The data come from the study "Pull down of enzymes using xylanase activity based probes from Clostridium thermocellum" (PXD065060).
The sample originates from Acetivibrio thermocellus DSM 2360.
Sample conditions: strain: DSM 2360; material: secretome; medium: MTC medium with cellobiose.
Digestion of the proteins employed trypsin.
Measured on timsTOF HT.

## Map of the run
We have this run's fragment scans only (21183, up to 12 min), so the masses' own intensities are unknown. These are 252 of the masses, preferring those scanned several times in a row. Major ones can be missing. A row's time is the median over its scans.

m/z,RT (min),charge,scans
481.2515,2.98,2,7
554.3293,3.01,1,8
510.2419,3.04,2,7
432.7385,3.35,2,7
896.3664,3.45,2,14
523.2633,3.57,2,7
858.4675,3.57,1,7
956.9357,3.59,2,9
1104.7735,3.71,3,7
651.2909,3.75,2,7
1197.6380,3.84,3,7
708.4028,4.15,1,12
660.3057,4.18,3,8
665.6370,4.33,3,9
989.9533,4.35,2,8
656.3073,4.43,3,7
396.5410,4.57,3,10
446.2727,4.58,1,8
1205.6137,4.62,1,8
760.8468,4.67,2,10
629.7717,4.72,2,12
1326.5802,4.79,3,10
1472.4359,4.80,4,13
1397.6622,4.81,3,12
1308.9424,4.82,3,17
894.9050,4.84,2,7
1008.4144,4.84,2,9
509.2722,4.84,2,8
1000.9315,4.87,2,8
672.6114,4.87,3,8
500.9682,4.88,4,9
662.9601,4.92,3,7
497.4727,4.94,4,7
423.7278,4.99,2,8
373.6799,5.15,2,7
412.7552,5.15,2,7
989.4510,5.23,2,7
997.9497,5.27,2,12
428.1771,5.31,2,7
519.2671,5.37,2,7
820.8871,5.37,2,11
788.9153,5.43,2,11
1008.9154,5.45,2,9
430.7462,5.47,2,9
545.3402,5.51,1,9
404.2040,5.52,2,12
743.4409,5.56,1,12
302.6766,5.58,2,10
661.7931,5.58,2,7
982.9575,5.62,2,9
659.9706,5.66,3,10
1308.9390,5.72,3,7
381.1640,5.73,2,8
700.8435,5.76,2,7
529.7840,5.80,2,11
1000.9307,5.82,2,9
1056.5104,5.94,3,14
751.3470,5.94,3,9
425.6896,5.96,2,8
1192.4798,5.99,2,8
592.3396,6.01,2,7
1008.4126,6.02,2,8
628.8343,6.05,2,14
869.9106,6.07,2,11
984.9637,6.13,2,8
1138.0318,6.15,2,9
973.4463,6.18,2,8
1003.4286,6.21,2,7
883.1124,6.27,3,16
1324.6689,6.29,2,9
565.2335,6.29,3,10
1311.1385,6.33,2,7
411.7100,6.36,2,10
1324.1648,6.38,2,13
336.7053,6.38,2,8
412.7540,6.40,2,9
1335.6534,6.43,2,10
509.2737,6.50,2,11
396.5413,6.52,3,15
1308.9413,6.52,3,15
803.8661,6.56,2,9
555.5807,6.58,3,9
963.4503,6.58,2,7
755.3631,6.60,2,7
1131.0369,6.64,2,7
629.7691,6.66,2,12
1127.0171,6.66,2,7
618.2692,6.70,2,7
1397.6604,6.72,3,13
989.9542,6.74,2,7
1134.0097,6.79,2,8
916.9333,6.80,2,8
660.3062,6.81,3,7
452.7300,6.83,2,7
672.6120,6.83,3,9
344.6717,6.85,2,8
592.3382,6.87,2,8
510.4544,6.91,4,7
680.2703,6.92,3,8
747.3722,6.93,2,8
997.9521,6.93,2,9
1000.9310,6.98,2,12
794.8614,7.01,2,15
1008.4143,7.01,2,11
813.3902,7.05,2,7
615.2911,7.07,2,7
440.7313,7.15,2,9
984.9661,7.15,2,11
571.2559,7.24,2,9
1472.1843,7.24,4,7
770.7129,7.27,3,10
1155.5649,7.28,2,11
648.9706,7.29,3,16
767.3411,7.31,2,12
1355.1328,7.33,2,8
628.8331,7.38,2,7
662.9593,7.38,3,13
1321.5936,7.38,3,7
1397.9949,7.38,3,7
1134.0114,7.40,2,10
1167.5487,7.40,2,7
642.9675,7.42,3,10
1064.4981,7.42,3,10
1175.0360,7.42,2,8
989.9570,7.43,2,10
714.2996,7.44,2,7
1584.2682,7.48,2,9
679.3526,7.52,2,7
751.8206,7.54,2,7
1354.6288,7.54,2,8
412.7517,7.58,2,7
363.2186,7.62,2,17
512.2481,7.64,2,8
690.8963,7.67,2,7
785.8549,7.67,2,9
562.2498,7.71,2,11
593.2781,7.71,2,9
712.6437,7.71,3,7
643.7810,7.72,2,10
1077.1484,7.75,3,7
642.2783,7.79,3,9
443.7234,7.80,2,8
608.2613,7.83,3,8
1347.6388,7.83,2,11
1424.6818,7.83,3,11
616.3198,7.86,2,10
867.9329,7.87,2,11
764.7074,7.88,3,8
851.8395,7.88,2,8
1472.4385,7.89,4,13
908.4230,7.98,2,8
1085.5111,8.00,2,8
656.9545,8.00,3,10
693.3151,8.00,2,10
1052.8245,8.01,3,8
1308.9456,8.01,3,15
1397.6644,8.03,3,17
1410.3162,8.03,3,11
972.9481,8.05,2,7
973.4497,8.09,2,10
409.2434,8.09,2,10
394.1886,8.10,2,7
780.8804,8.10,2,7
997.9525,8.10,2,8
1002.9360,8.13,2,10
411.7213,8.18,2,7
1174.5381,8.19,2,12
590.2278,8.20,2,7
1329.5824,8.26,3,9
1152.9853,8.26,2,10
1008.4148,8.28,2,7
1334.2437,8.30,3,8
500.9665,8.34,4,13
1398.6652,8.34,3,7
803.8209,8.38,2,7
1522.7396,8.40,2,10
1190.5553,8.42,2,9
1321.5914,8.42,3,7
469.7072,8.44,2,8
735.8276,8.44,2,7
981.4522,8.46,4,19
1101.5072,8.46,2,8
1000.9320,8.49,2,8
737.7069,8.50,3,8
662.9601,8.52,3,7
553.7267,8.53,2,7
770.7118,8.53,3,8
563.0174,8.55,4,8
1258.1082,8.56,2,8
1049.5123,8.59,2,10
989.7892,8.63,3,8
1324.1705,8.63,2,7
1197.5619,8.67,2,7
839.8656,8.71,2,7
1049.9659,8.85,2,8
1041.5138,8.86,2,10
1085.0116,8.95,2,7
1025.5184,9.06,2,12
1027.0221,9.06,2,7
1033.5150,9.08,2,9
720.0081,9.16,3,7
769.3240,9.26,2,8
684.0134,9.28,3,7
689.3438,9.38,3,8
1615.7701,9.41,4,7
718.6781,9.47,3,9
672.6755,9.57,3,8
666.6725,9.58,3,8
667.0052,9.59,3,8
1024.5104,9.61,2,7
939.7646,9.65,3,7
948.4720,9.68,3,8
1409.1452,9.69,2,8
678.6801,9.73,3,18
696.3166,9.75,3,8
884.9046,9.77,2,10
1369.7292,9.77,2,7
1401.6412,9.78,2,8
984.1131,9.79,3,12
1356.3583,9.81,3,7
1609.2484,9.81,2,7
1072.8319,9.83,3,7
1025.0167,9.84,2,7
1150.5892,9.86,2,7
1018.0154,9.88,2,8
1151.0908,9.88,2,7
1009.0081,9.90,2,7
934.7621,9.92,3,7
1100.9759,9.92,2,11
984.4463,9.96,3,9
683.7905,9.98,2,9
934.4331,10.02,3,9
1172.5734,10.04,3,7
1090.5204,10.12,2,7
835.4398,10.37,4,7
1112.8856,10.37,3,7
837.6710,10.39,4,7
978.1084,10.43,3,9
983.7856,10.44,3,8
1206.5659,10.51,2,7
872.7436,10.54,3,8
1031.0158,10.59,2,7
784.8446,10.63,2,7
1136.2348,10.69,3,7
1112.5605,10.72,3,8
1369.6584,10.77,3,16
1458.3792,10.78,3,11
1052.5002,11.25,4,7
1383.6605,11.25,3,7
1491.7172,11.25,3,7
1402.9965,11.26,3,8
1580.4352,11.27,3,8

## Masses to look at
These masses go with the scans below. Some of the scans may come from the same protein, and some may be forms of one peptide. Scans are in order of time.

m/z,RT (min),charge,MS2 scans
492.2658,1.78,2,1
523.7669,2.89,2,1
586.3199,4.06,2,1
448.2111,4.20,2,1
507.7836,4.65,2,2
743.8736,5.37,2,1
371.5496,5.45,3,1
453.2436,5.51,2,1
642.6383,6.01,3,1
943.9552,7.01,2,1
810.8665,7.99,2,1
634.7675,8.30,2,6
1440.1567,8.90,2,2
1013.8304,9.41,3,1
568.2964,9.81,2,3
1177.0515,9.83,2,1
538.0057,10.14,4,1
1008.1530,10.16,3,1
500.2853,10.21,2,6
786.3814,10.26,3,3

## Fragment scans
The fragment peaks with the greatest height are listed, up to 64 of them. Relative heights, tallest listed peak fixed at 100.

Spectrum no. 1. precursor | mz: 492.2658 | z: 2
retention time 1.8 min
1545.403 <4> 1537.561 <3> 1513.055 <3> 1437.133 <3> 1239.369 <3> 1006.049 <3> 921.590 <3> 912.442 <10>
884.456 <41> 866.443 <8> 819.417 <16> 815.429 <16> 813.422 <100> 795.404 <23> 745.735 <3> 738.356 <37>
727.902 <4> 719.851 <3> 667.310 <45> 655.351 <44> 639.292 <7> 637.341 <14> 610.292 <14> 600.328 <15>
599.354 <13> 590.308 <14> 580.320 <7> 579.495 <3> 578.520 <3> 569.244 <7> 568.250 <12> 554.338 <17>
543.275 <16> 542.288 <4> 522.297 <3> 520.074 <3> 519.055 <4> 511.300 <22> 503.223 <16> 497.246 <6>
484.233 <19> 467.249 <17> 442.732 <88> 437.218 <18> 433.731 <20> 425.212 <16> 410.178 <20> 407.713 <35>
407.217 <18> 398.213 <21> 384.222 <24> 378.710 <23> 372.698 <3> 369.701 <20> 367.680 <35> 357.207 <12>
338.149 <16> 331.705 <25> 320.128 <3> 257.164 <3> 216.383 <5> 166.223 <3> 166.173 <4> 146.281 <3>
Likeliest peptide: VAGTGSHQVK
Confidence in the match: 0.99
Alternative assignments: nothing close
Ions assigned: 511.300 y4+ | 655.351 y6+ | 378.710 y7++ | 813.422 y8+ | 407.217 y8++ | 884.456 y9+ | 442.732 y9++ | 610.292 b7+ | 738.356 b8+ | 357.207 y3-NH3+ | 580.320 y5-H2O+ | 637.341 y6-H2O+ | 369.701 y7-H2O++ | 795.404 y8-H2O+ | 398.213 y8-H2O++ | 866.443 y9-H2O+ | 433.731 y9-H2O++ | 819.417 b9-H2O+ | 410.178 int. GSHQ

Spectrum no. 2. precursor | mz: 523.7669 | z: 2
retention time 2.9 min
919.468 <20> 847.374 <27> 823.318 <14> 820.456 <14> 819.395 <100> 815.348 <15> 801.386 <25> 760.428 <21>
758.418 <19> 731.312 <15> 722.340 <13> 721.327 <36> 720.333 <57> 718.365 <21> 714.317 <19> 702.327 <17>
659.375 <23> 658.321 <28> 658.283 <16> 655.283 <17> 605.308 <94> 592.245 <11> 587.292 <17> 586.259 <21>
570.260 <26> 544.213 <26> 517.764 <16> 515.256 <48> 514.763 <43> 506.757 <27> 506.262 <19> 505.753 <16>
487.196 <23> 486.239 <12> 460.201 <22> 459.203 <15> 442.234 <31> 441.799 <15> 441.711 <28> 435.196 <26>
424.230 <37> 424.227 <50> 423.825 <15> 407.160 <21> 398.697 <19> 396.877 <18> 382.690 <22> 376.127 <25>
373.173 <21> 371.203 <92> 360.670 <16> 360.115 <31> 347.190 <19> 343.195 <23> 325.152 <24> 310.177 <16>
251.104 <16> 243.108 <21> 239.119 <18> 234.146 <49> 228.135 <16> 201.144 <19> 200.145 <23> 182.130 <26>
Likeliest peptide: QVVDYAHSK
Confidence in the match: 0.98
Alternative assignments: nothing close
Ions assigned: 234.146 y2+ | 371.203 y3+ | 605.308 y5+ | 720.333 y6+ | 360.670 y6++ | 819.395 y7+ | 228.135 b2+ | 442.234 b4+ | 424.230 y4-H2O+ | 702.327 y6-H2O+ | 801.386 y7-H2O+ | 310.177 b3-NH3+ | 424.227 b4-H2O+ | 587.292 b5-H2O+ | 658.321 b6-H2O+ | 441.711 b8-H2O++ | 514.763 precursor-H2O++ | 515.256 precursor-NH3++ | 459.203 int. YAHS | 487.196 int. DYAH

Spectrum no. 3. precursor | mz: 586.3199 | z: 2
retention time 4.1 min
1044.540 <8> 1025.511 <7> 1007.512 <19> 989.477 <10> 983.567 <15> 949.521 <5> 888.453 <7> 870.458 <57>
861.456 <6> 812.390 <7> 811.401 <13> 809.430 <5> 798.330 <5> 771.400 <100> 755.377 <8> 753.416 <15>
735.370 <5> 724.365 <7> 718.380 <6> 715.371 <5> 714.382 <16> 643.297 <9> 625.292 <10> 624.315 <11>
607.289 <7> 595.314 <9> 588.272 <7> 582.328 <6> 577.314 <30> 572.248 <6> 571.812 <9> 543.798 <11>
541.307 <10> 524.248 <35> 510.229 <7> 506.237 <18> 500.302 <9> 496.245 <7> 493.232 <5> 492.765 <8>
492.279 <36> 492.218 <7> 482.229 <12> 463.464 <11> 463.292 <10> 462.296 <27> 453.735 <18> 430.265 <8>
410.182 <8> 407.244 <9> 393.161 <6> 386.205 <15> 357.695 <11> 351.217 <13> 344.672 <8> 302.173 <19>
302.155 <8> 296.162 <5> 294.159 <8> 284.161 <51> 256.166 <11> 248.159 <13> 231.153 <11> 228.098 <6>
Likeliest peptide: STLVGHDTLTK
Confidence in the match: 0.75
Alternative assignments: anything else (0.25)
Ions assigned: 248.159 y2+ | 462.296 y4+ | 577.314 y5+ | 714.382 y6+ | 357.695 y6++ | 771.400 y7+ | 386.205 y7++ | 870.458 y8+ | 983.567 y9+ | 492.279 y9++ | 302.173 b3+ | 595.314 b6+ | 811.401 b8+ | 1025.511 b10+ | 284.161 b3-H2O+ | 453.735 b9-H2O++ | 1007.512 b10-H2O+ | 294.159 int. VGH | 407.244 int. LVGH

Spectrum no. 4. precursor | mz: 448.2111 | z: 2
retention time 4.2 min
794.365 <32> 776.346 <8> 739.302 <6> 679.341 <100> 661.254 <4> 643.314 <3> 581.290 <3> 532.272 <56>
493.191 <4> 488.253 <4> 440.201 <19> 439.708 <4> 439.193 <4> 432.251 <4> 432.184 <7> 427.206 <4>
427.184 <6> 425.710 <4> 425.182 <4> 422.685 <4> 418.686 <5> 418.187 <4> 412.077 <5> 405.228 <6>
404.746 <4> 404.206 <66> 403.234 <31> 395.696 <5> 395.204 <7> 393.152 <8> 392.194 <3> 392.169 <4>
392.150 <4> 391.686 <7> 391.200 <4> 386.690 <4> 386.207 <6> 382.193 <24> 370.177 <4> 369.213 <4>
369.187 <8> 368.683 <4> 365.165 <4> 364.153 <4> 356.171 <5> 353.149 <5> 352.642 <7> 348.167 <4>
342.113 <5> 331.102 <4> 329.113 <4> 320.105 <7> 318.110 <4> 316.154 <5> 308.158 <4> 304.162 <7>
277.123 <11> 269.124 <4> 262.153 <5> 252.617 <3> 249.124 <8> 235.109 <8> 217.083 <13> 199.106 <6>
Likeliest peptide: TDFEVER
Confidence in the match: 0.98
Alternative assignments: nothing close
Ions assigned: 304.162 y2+ | 403.234 y3+ | 532.272 y4+ | 679.341 y5+ | 794.365 y6+ | 217.083 b2+ | 364.153 b3+ | 493.191 b4+ | 386.207 y3-NH3+ | 776.346 y6-H2O+

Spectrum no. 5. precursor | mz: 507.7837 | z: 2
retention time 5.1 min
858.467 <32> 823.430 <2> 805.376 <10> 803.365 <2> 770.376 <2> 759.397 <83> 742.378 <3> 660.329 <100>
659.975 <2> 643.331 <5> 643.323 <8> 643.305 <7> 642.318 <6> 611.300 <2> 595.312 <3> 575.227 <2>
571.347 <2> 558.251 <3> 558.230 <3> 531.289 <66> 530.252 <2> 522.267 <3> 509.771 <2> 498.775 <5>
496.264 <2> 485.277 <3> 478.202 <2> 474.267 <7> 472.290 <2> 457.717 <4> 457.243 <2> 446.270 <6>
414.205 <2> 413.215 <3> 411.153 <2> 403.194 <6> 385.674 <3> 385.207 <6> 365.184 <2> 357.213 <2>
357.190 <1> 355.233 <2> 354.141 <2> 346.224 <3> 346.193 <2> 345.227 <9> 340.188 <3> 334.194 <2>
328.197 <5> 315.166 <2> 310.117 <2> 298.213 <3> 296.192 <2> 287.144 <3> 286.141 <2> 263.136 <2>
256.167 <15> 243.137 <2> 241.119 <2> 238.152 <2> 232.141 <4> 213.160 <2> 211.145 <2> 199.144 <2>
Likeliest peptide: GVVVEGELGR
Confidence in the match: 0.99
Alternative assignments: nothing close
Ions assigned: 232.141 y2+ | 345.227 y3+ | 474.267 y4+ | 531.289 y5+ | 660.329 y6+ | 759.397 y7+ | 858.467 y8+ | 256.167 b3+ | 355.233 b4+ | 328.197 y3-NH3+ | 457.243 y4-NH3+ | 642.318 y6-H2O+ | 643.305 y6-NH3+ | 742.378 y7-NH3+ | 238.152 b3-H2O+ | 498.775 precursor-H2O++ | 199.144 int. VV | 286.141 int. VEG | 298.213 int. VVV | 385.207 int. VVEG

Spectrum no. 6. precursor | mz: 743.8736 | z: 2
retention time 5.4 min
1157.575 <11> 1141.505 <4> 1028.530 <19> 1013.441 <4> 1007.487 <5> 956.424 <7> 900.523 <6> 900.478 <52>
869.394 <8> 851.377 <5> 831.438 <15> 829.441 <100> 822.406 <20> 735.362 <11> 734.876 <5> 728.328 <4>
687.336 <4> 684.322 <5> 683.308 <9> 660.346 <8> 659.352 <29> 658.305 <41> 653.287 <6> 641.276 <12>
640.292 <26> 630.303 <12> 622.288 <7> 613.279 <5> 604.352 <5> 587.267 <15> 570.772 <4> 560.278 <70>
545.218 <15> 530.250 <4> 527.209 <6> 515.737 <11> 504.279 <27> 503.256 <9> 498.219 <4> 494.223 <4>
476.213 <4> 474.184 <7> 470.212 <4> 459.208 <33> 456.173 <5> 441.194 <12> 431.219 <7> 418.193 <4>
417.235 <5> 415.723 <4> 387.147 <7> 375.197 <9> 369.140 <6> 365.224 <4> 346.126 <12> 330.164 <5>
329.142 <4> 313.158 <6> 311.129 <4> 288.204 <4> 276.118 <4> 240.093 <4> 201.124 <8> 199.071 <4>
Likeliest peptide: LSEEQAPEVSEIR
Confidence in the match: 0.99
Alternative assignments: nothing close
Ions assigned: 288.204 y2+ | 504.279 y4+ | 829.441 y7+ | 900.478 y8+ | 1028.530 y9+ | 1157.575 y10+ | 687.336 y12++ | 201.124 b2+ | 330.164 b3+ | 459.208 b4+ | 587.267 b5+ | 658.305 b6+ | 441.194 b4-H2O+ | 640.292 b6-H2O+ | 641.276 b6-NH3+ | 734.876 precursor-H2O++ | 735.362 precursor-NH3++ | 346.126 int. SEE | 474.184 int. SEEQ

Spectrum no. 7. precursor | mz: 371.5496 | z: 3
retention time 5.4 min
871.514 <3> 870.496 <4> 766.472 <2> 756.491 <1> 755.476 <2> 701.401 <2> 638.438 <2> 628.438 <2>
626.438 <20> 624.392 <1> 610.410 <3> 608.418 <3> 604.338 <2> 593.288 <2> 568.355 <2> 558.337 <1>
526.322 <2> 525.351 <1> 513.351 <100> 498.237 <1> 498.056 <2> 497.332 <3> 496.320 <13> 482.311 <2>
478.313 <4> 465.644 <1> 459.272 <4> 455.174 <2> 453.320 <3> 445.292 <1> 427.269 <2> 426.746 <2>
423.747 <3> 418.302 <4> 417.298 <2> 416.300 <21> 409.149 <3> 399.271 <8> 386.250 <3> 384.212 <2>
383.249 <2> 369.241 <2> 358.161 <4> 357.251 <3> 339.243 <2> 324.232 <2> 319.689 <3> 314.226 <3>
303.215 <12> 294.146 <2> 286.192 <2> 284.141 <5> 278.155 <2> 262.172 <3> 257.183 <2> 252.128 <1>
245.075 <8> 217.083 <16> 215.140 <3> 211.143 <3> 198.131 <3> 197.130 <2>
Likeliest peptide: EIDELPLKR
Confidence in the match: 0.99
Alternative assignments: nothing close
Ions assigned: 303.215 y2+ | 416.300 y3+ | 513.351 y4+ | 257.183 y4++ | 626.438 y5+ | 755.476 y6+ | 870.496 y7+ | 358.161 b3+ | 286.192 y2-NH3+ | 399.271 y3-NH3+ | 496.320 y4-NH3+ | 369.241 y6-H2O++ | 426.746 y7-H2O++ | 215.140 a2+ | 211.143 int. LP | 217.083 int. DE-CO | 245.075 int. DE | 339.243 int. PLK

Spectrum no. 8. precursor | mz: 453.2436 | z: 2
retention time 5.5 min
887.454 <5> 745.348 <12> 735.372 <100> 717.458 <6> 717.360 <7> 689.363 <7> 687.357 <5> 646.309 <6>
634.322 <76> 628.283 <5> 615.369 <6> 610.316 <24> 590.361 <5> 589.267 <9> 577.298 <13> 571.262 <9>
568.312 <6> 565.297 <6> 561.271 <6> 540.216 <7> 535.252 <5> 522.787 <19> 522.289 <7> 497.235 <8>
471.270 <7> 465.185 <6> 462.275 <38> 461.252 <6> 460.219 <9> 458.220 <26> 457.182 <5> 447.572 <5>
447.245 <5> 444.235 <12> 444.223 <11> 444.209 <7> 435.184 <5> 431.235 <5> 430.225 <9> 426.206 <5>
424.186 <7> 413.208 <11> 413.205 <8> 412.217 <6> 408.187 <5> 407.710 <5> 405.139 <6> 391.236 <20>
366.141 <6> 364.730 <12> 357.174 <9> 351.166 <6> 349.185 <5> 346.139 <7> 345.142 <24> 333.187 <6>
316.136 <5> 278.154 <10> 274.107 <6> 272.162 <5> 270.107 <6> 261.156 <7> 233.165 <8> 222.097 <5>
Likeliest peptide: GLTGDALMK
Confidence in the match: 0.99
Alternative assignments: nothing close
Ions assigned: 278.154 y2+ | 391.236 y3+ | 462.275 y4+ | 577.298 y5+ | 634.322 y6+ | 735.372 y7+ | 272.162 b3+ | 444.209 b5+ | 717.360 y7-H2O+ | 497.235 b6-H2O+ | 610.316 b7-H2O+ | 444.235 precursor-H2O++ | 345.142 int. TGDA | 357.174 int. GDAL

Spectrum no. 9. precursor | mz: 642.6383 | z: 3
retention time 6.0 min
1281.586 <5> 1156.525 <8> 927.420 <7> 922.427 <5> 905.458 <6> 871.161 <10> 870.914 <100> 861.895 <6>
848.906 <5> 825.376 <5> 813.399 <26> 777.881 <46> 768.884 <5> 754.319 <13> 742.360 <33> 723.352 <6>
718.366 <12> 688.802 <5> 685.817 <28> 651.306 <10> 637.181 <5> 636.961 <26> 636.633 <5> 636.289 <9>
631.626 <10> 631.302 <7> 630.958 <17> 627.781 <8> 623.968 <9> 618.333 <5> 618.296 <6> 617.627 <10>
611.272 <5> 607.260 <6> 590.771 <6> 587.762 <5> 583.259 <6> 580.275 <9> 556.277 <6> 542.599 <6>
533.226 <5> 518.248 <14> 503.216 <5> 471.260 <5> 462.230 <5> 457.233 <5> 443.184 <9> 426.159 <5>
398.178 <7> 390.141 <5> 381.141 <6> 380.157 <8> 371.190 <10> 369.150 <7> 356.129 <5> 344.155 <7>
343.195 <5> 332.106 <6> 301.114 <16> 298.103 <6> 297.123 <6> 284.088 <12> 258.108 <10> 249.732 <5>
Likeliest peptide: GQDAAIVDHDWTVNEAGK
Confidence in the match: 0.99
Alternative assignments: nothing close
Ions assigned: 518.248 y5+ | 718.366 y7+ | 1156.525 y10+ | 636.289 y11++ | 685.817 y12++ | 742.360 y13++ | 777.881 y14++ | 813.399 y15++ | 542.599 y15+++ | 870.914 y16++ | 301.114 b3+ | 443.184 b5+ | 556.277 b6+ | 861.895 b16++ | 627.781 y11-NH3++ | 768.884 y14-H2O++ | 284.088 b3-NH3+ | 426.159 b5-NH3+ | 503.216 b10-NH3++ | 636.633 precursor-H2O+++ | 636.961 precursor-NH3+++ | 258.108 int. DAA | 371.190 int. DAAI

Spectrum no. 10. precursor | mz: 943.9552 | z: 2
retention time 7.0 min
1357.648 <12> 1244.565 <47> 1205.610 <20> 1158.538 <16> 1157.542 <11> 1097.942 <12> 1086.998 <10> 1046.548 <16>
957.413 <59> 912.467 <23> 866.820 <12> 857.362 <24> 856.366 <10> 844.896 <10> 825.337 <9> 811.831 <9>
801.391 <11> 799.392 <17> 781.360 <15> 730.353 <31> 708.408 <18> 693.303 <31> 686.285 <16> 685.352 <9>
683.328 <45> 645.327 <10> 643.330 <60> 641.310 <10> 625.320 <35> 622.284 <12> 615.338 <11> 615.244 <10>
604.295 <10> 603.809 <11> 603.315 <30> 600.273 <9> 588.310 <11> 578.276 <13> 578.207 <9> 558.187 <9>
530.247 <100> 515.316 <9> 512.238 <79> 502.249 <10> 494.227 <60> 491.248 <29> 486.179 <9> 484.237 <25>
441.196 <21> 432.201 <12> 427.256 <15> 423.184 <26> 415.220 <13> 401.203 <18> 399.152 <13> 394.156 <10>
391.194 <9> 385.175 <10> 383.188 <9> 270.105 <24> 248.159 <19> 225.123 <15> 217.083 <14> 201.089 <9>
Likeliest peptide: EIDTAISSITYDSNETK
Confidence in the match: 0.90
Alternative assignments: nothing close
Ions assigned: 248.159 y2+ | 491.248 y4+ | 578.276 y5+ | 693.303 y6+ | 856.366 y7+ | 957.413 y8+ | 1157.542 y10+ | 1244.565 y11+ | 1357.648 y12+ | 530.247 b5+ | 643.330 b6+ | 730.353 b7+ | 225.123 b2-H2O+ | 441.196 b4-H2O+ | 512.238 b5-H2O+ | 625.320 b6-H2O+ | 799.392 b8-H2O+ | 912.467 b9-H2O+ | 502.249 a5+ | 615.338 a6+ | 217.083 int. DT | 401.203 int. IDTA | 1158.538 y10+ 13C

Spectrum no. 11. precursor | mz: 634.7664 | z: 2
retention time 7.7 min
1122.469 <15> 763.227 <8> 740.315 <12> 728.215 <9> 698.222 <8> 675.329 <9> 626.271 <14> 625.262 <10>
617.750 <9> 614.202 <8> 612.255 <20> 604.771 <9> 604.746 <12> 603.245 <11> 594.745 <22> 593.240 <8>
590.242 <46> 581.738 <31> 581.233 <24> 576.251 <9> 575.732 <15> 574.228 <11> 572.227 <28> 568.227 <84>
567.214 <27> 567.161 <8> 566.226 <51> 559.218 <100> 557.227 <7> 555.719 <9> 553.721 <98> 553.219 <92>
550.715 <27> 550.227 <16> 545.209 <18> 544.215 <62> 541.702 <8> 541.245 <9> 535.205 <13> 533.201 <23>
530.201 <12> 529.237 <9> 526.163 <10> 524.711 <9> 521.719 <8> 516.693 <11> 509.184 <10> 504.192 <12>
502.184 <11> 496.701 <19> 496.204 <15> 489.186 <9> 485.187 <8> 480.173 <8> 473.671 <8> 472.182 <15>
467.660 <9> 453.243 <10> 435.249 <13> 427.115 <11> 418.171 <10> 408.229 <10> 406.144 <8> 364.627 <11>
Likeliest peptide: unassigned

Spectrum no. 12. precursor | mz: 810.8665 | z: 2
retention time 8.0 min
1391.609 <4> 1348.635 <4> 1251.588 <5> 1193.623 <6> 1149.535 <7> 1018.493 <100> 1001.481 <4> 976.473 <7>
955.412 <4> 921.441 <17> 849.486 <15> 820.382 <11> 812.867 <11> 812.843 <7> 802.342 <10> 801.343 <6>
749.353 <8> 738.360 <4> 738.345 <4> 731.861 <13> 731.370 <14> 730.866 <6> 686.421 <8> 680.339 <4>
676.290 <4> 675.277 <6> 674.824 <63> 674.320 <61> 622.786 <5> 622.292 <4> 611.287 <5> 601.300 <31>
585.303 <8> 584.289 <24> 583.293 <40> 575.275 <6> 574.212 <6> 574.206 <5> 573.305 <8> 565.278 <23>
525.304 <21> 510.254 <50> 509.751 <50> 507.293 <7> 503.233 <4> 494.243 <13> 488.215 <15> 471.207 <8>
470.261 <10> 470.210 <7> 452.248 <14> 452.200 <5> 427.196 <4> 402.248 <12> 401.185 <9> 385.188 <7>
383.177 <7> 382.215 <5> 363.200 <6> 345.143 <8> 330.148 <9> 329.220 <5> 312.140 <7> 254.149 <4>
Likeliest peptide: TQDWNGVAQDMLDK
Confidence in the match: 0.90
Alternative assignments: nothing close
Ions assigned: 749.353 y6+ | 820.382 y7+ | 976.473 y9+ | 1391.609 y12+ | 345.143 b3+ | 801.343 b7+ | 802.342 precursor-NH3++

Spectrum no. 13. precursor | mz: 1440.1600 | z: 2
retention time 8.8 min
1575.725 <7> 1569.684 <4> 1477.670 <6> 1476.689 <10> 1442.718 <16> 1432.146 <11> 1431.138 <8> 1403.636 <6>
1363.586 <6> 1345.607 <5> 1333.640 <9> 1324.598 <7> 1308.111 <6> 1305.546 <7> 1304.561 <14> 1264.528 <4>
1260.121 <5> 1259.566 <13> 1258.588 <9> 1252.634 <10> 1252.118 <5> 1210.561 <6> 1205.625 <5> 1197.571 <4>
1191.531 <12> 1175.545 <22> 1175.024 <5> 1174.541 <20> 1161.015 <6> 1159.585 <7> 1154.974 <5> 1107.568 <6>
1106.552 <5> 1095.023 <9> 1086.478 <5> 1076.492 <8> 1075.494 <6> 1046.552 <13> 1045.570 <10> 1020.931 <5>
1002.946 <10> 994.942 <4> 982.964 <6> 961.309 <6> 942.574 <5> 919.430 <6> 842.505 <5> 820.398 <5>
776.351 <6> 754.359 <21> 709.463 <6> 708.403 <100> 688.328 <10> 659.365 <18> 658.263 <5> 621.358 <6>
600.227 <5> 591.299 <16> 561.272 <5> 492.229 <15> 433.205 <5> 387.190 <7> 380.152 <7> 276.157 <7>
Likeliest peptide: FSEPVQSSSDAEVLVNDGTYYVSEEK
Confidence in the match: 0.90
Alternative assignments: nothing close
Ions assigned: 276.157 y2+ | 492.229 y4+ | 591.299 y5+ | 754.359 y6+ | 1075.494 y9+ | 1304.561 y11+ | 1403.636 y12+ | 1258.588 y23++ | 688.328 b6+ | 1264.528 b12+ | 1363.586 b13+ | 1476.689 b14+ | 387.190 y3-H2O+ | 1345.607 b13-H2O+ | 1431.138 precursor-H2O++ | 1076.492 y9+ 13C

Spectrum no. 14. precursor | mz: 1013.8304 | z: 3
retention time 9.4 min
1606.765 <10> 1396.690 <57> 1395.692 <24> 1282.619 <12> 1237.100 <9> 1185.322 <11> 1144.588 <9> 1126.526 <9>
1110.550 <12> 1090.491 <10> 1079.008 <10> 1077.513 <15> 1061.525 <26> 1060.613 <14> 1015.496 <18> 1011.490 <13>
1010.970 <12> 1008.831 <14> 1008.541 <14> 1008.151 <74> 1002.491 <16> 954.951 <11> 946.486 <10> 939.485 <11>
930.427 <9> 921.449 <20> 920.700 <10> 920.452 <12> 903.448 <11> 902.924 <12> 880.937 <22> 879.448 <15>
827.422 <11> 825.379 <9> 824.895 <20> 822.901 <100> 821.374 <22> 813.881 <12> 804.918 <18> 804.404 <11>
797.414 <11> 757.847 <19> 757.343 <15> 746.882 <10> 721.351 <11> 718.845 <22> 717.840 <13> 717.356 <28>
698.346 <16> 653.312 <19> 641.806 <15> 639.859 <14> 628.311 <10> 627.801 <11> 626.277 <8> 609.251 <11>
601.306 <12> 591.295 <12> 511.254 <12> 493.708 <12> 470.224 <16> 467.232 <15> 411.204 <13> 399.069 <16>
Likeliest peptide: ENGVEVVHFDGVIPNPTTDVVTEGANMAK
Confidence in the match: 0.90
Alternative assignments: nothing close
Ions assigned: 591.295 y6+ | 821.374 y8+ | 920.452 y9+ | 717.356 y14++ | 822.901 y16++ | 879.448 y17++ | 1011.490 b9+ | 1126.526 b10+ | 1282.619 b12+ | 641.806 b12++ | 1395.692 b13+ | 698.346 b13++ | 746.882 b14++ | 1606.765 b15+ | 1010.970 b19++ | 1002.491 y10-NH3+ | 813.881 y16-H2O++ | 1008.151 precursor-NH3+++ | 511.254 int. PNPTT | 626.277 int. PNPTTD

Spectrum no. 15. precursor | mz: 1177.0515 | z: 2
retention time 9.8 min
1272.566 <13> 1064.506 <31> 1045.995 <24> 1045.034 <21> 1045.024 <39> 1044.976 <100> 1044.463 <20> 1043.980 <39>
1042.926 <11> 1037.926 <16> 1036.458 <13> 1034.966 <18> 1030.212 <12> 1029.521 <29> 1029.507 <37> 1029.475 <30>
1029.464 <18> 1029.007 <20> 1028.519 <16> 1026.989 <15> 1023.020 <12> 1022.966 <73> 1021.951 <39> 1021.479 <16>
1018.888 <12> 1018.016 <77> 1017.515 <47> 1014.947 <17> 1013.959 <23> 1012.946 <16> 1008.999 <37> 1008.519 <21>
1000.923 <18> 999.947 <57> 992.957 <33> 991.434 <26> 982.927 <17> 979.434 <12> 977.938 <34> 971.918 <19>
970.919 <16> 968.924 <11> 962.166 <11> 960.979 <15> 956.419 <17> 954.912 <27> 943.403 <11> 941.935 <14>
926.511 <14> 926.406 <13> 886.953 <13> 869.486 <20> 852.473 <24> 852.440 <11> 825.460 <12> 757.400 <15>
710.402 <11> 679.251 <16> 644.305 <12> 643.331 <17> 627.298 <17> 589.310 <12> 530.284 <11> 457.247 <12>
Likeliest peptide: unassigned

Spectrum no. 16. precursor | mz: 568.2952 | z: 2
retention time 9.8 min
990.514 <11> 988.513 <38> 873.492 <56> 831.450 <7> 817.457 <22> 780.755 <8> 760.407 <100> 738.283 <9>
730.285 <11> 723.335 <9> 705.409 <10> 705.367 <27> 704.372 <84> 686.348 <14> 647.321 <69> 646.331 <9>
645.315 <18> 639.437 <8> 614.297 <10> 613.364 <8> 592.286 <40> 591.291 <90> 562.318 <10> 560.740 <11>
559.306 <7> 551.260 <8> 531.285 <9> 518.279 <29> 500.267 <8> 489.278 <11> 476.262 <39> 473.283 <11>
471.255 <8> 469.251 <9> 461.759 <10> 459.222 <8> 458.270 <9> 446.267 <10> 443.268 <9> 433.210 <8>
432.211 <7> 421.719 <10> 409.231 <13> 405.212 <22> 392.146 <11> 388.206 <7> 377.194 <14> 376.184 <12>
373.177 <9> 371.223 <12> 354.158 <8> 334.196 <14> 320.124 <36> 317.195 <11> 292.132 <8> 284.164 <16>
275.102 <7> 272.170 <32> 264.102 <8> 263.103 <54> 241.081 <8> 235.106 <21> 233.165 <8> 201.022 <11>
Likeliest peptide: FDILEEIEK
Confidence in the match: 0.99
Alternative assignments: nothing close
Ions assigned: 518.279 y4+ | 647.321 y5+ | 760.407 y6+ | 873.492 y7+ | 988.513 y8+ | 263.103 b2+ | 376.184 b3+ | 489.278 b4+ | 371.223 y3-H2O+ | 500.267 y4-H2O+ | 471.255 b4-H2O+ | 235.106 a2+

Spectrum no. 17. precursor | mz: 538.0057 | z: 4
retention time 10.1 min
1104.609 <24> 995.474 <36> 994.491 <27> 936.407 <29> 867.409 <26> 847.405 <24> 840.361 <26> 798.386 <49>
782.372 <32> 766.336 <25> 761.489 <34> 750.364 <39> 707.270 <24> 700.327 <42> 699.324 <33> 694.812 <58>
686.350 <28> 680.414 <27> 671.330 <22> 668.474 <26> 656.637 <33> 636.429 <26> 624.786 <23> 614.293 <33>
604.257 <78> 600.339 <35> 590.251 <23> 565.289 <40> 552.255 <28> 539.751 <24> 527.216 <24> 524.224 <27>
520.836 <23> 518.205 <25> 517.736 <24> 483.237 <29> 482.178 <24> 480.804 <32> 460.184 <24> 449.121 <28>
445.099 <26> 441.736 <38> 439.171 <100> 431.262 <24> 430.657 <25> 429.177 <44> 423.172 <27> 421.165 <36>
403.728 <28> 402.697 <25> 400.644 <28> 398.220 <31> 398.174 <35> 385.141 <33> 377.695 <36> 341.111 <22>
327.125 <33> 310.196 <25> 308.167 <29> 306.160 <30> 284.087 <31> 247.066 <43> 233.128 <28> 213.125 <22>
Likeliest peptide: FLHWDVNNEMLHGDFFK
Confidence in the match: 0.90
Alternative assignments: nothing close
Ions assigned: 750.364 y6+ | 994.491 y8+ | 398.220 b3+ | 699.324 b5+ | 798.386 b6+ | 700.327 b11++ | 936.407 y15-NH3++ | 671.330 a5+

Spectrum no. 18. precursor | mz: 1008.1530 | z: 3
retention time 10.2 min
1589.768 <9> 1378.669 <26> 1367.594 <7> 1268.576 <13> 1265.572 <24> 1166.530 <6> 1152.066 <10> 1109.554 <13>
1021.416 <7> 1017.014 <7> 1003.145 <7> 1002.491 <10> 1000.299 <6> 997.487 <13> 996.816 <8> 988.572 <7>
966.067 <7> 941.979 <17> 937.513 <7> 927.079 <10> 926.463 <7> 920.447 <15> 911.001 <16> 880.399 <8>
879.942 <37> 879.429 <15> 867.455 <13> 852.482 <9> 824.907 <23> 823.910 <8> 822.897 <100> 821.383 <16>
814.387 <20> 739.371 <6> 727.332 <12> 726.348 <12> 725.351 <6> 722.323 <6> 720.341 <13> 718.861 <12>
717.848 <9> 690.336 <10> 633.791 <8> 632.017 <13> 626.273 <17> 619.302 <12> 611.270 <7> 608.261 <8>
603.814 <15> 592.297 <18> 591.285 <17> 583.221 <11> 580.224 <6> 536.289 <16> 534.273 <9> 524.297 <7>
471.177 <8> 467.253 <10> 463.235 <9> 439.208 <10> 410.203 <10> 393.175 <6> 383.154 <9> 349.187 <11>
Likeliest peptide: EN(-nh3)GVEVVHFDGVIPNPTTDVVTEGANMAK
Confidence in the match: 0.35
Alternative assignments: anything else (0.65)
Ions assigned: 349.187 y3+ | 463.235 y4+ | 534.273 y5+ | 591.285 y6+ | 720.341 y7+ | 821.383 y8+ | 920.447 y9+ | 822.897 y16++ | 879.429 y17++ | 383.154 b4+ | 611.270 b6+ | 1166.530 b11+ | 1265.572 b12+ | 1378.669 b13+ | 1589.768 b15+ | 1152.066 b22++ | 814.387 y16-NH3++ | 1002.491 precursor-NH3+++ | 410.203 int. PNPT

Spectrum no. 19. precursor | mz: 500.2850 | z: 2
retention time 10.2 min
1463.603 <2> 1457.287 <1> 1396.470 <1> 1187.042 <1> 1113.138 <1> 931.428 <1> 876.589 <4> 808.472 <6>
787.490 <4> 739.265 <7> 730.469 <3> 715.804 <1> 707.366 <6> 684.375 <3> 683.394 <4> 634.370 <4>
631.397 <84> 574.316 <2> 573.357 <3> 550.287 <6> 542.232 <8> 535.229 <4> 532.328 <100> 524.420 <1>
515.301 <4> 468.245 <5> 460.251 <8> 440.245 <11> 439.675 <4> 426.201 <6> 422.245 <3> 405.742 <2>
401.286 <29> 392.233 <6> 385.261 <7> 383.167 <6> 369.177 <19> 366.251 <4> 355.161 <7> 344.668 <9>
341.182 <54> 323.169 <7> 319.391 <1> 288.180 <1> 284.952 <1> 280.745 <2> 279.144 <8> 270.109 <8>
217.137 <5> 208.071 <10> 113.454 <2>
Likeliest peptide: (pyro)-QTGVVMLLR
Confidence in the match: 0.99
Alternative assignments: nothing close
Ions assigned: 401.286 y3+ | 532.328 y4+ | 631.397 y5+ | 730.469 y6+ | 787.490 y7+ | 270.109 b3+ | 369.177 b4+ | 468.245 b5+ | 515.301 y4-NH3+ | 341.182 a4+

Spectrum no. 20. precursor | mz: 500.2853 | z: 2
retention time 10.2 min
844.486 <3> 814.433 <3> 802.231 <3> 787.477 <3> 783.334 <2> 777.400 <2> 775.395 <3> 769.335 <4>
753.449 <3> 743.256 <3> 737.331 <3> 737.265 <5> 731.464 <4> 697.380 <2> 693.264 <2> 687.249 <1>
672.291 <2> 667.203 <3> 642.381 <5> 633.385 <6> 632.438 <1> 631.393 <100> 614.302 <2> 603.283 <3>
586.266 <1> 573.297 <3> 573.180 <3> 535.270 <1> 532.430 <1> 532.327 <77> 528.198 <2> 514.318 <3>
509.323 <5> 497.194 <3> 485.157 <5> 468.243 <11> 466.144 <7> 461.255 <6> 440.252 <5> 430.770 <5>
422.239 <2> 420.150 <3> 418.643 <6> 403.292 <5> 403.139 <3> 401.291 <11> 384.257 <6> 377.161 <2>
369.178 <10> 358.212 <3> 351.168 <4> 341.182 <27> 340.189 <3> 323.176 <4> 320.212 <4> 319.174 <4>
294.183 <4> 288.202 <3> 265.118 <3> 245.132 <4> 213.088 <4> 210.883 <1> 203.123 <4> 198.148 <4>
Same precursor as scan 19 and at about the same time. Shared peaks include scan 19's b4+, b5+, y3+, y4+, y5+ and y7+.
Likeliest peptide: (pyro)-QTGVVMLLR
Confidence in the match: 0.98
Alternative assignments: nothing close
Ions assigned: 288.202 y2+ | 401.291 y3+ | 532.327 y4+ | 631.393 y5+ | 787.477 y7+ | 213.088 b2+ | 369.178 b4+ | 468.243 b5+ | 384.257 y3-NH3+ | 514.318 y4-H2O+ | 351.168 b4-H2O+ | 341.182 a4+ | 440.252 a5+ | 245.132 int. ML | 358.212 int. MLL

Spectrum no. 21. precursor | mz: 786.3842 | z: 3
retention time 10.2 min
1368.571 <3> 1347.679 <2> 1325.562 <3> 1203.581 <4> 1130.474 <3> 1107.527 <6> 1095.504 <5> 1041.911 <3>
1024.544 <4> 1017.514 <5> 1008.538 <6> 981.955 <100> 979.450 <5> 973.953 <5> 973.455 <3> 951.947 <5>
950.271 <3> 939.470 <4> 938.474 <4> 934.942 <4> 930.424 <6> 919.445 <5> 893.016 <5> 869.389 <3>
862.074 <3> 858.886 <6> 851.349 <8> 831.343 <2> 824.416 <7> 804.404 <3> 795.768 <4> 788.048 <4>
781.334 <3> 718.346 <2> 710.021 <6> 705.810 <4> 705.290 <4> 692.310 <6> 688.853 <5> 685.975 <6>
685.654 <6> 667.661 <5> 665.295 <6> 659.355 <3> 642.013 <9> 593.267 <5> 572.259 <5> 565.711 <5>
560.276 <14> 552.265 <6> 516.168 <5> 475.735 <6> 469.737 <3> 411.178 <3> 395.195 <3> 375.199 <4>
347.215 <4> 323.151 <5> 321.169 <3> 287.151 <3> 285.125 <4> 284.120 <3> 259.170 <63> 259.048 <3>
Likeliest peptide: not identified

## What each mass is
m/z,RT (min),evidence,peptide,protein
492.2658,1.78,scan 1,VAGTGSHQVK,Beta-xylanase (A3DIL1)
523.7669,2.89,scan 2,QVVDYAHSK,Fructose-bisphosphate aldolase (A3DCA8)
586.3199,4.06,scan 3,STLVGHDTLTK (uncertain),-
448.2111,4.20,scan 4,TDFEVER,Ig domain protein (A3DHX1)
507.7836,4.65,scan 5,GVVVEGELGR,Fructose-bisphosphate aldolase (A3DCA8)
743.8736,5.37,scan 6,LSEEQAPEVSEIR,Ig domain protein (A3DHX1)
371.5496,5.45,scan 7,EIDELPLKR,Beta-xylanase (A3DIL1)
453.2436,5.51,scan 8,GLTGDALMK,Beta-xylanase (A3DIL1)
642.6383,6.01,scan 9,GQDAAIVDHDWTVNEAGK,Beta-xylanase (A3DIL1)
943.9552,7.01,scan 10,EIDTAISSITYDSNETK,Ig domain protein (A3DHX1)
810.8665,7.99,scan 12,TQDWNGVAQDMLDK,Beta-xylanase (A3DIL1)
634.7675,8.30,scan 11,not assigned,-
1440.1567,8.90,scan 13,FSEPVQSSSDAEVLVNDGTYYVSEEK,Ig domain protein (A3DHX1)
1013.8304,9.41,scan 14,ENGVEVVHFDGVIPNPTTDVVTEGANMAK,Iron-containing alcohol dehydrogenase (A3DCF3)
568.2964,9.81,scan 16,FDILEEIEK,Fructose-bisphosphate aldolase (A3DCA8)
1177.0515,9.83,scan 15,not assigned,-
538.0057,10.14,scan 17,FLHWDVNNEMLHGDFFK,Beta-xylanase (A3DIL1)
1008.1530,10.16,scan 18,EN(-nh3)GVEVVHFDGVIPNPTTDVVTEGANMAK (only a guess),"Iron-containing alcohol dehydrogenase (A3DCF3), if the peptide is right"
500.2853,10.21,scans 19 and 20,(pyro)-QTGVVMLLR,Ig domain protein (A3DHX1)
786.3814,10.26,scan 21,not assigned,-

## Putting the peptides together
- Scans 1, 7, 8, 9, 12 and 17: 6 peptides of Beta-xylanase (Cthe_2590, A3DIL1). These scans cover residues 73-86, 101-110, 308-316, 333-349, 483-500 and 631-639 of its 639 residues.
- Scans 2, 5 and 16: 3 peptides of Fructose-bisphosphate aldolase (Cthe_0349, A3DCA8). These scans cover residues 119-137 and 193-201 of its 309 residues.
- Scans 4, 6, 10, 13, 19 and 20: 5 peptides of Ig domain protein (Cthe_2348, A3DHX1). These scans cover residues 63-71, 416-441, 653-669, 813-825 and 848-854 of its 1036 residues.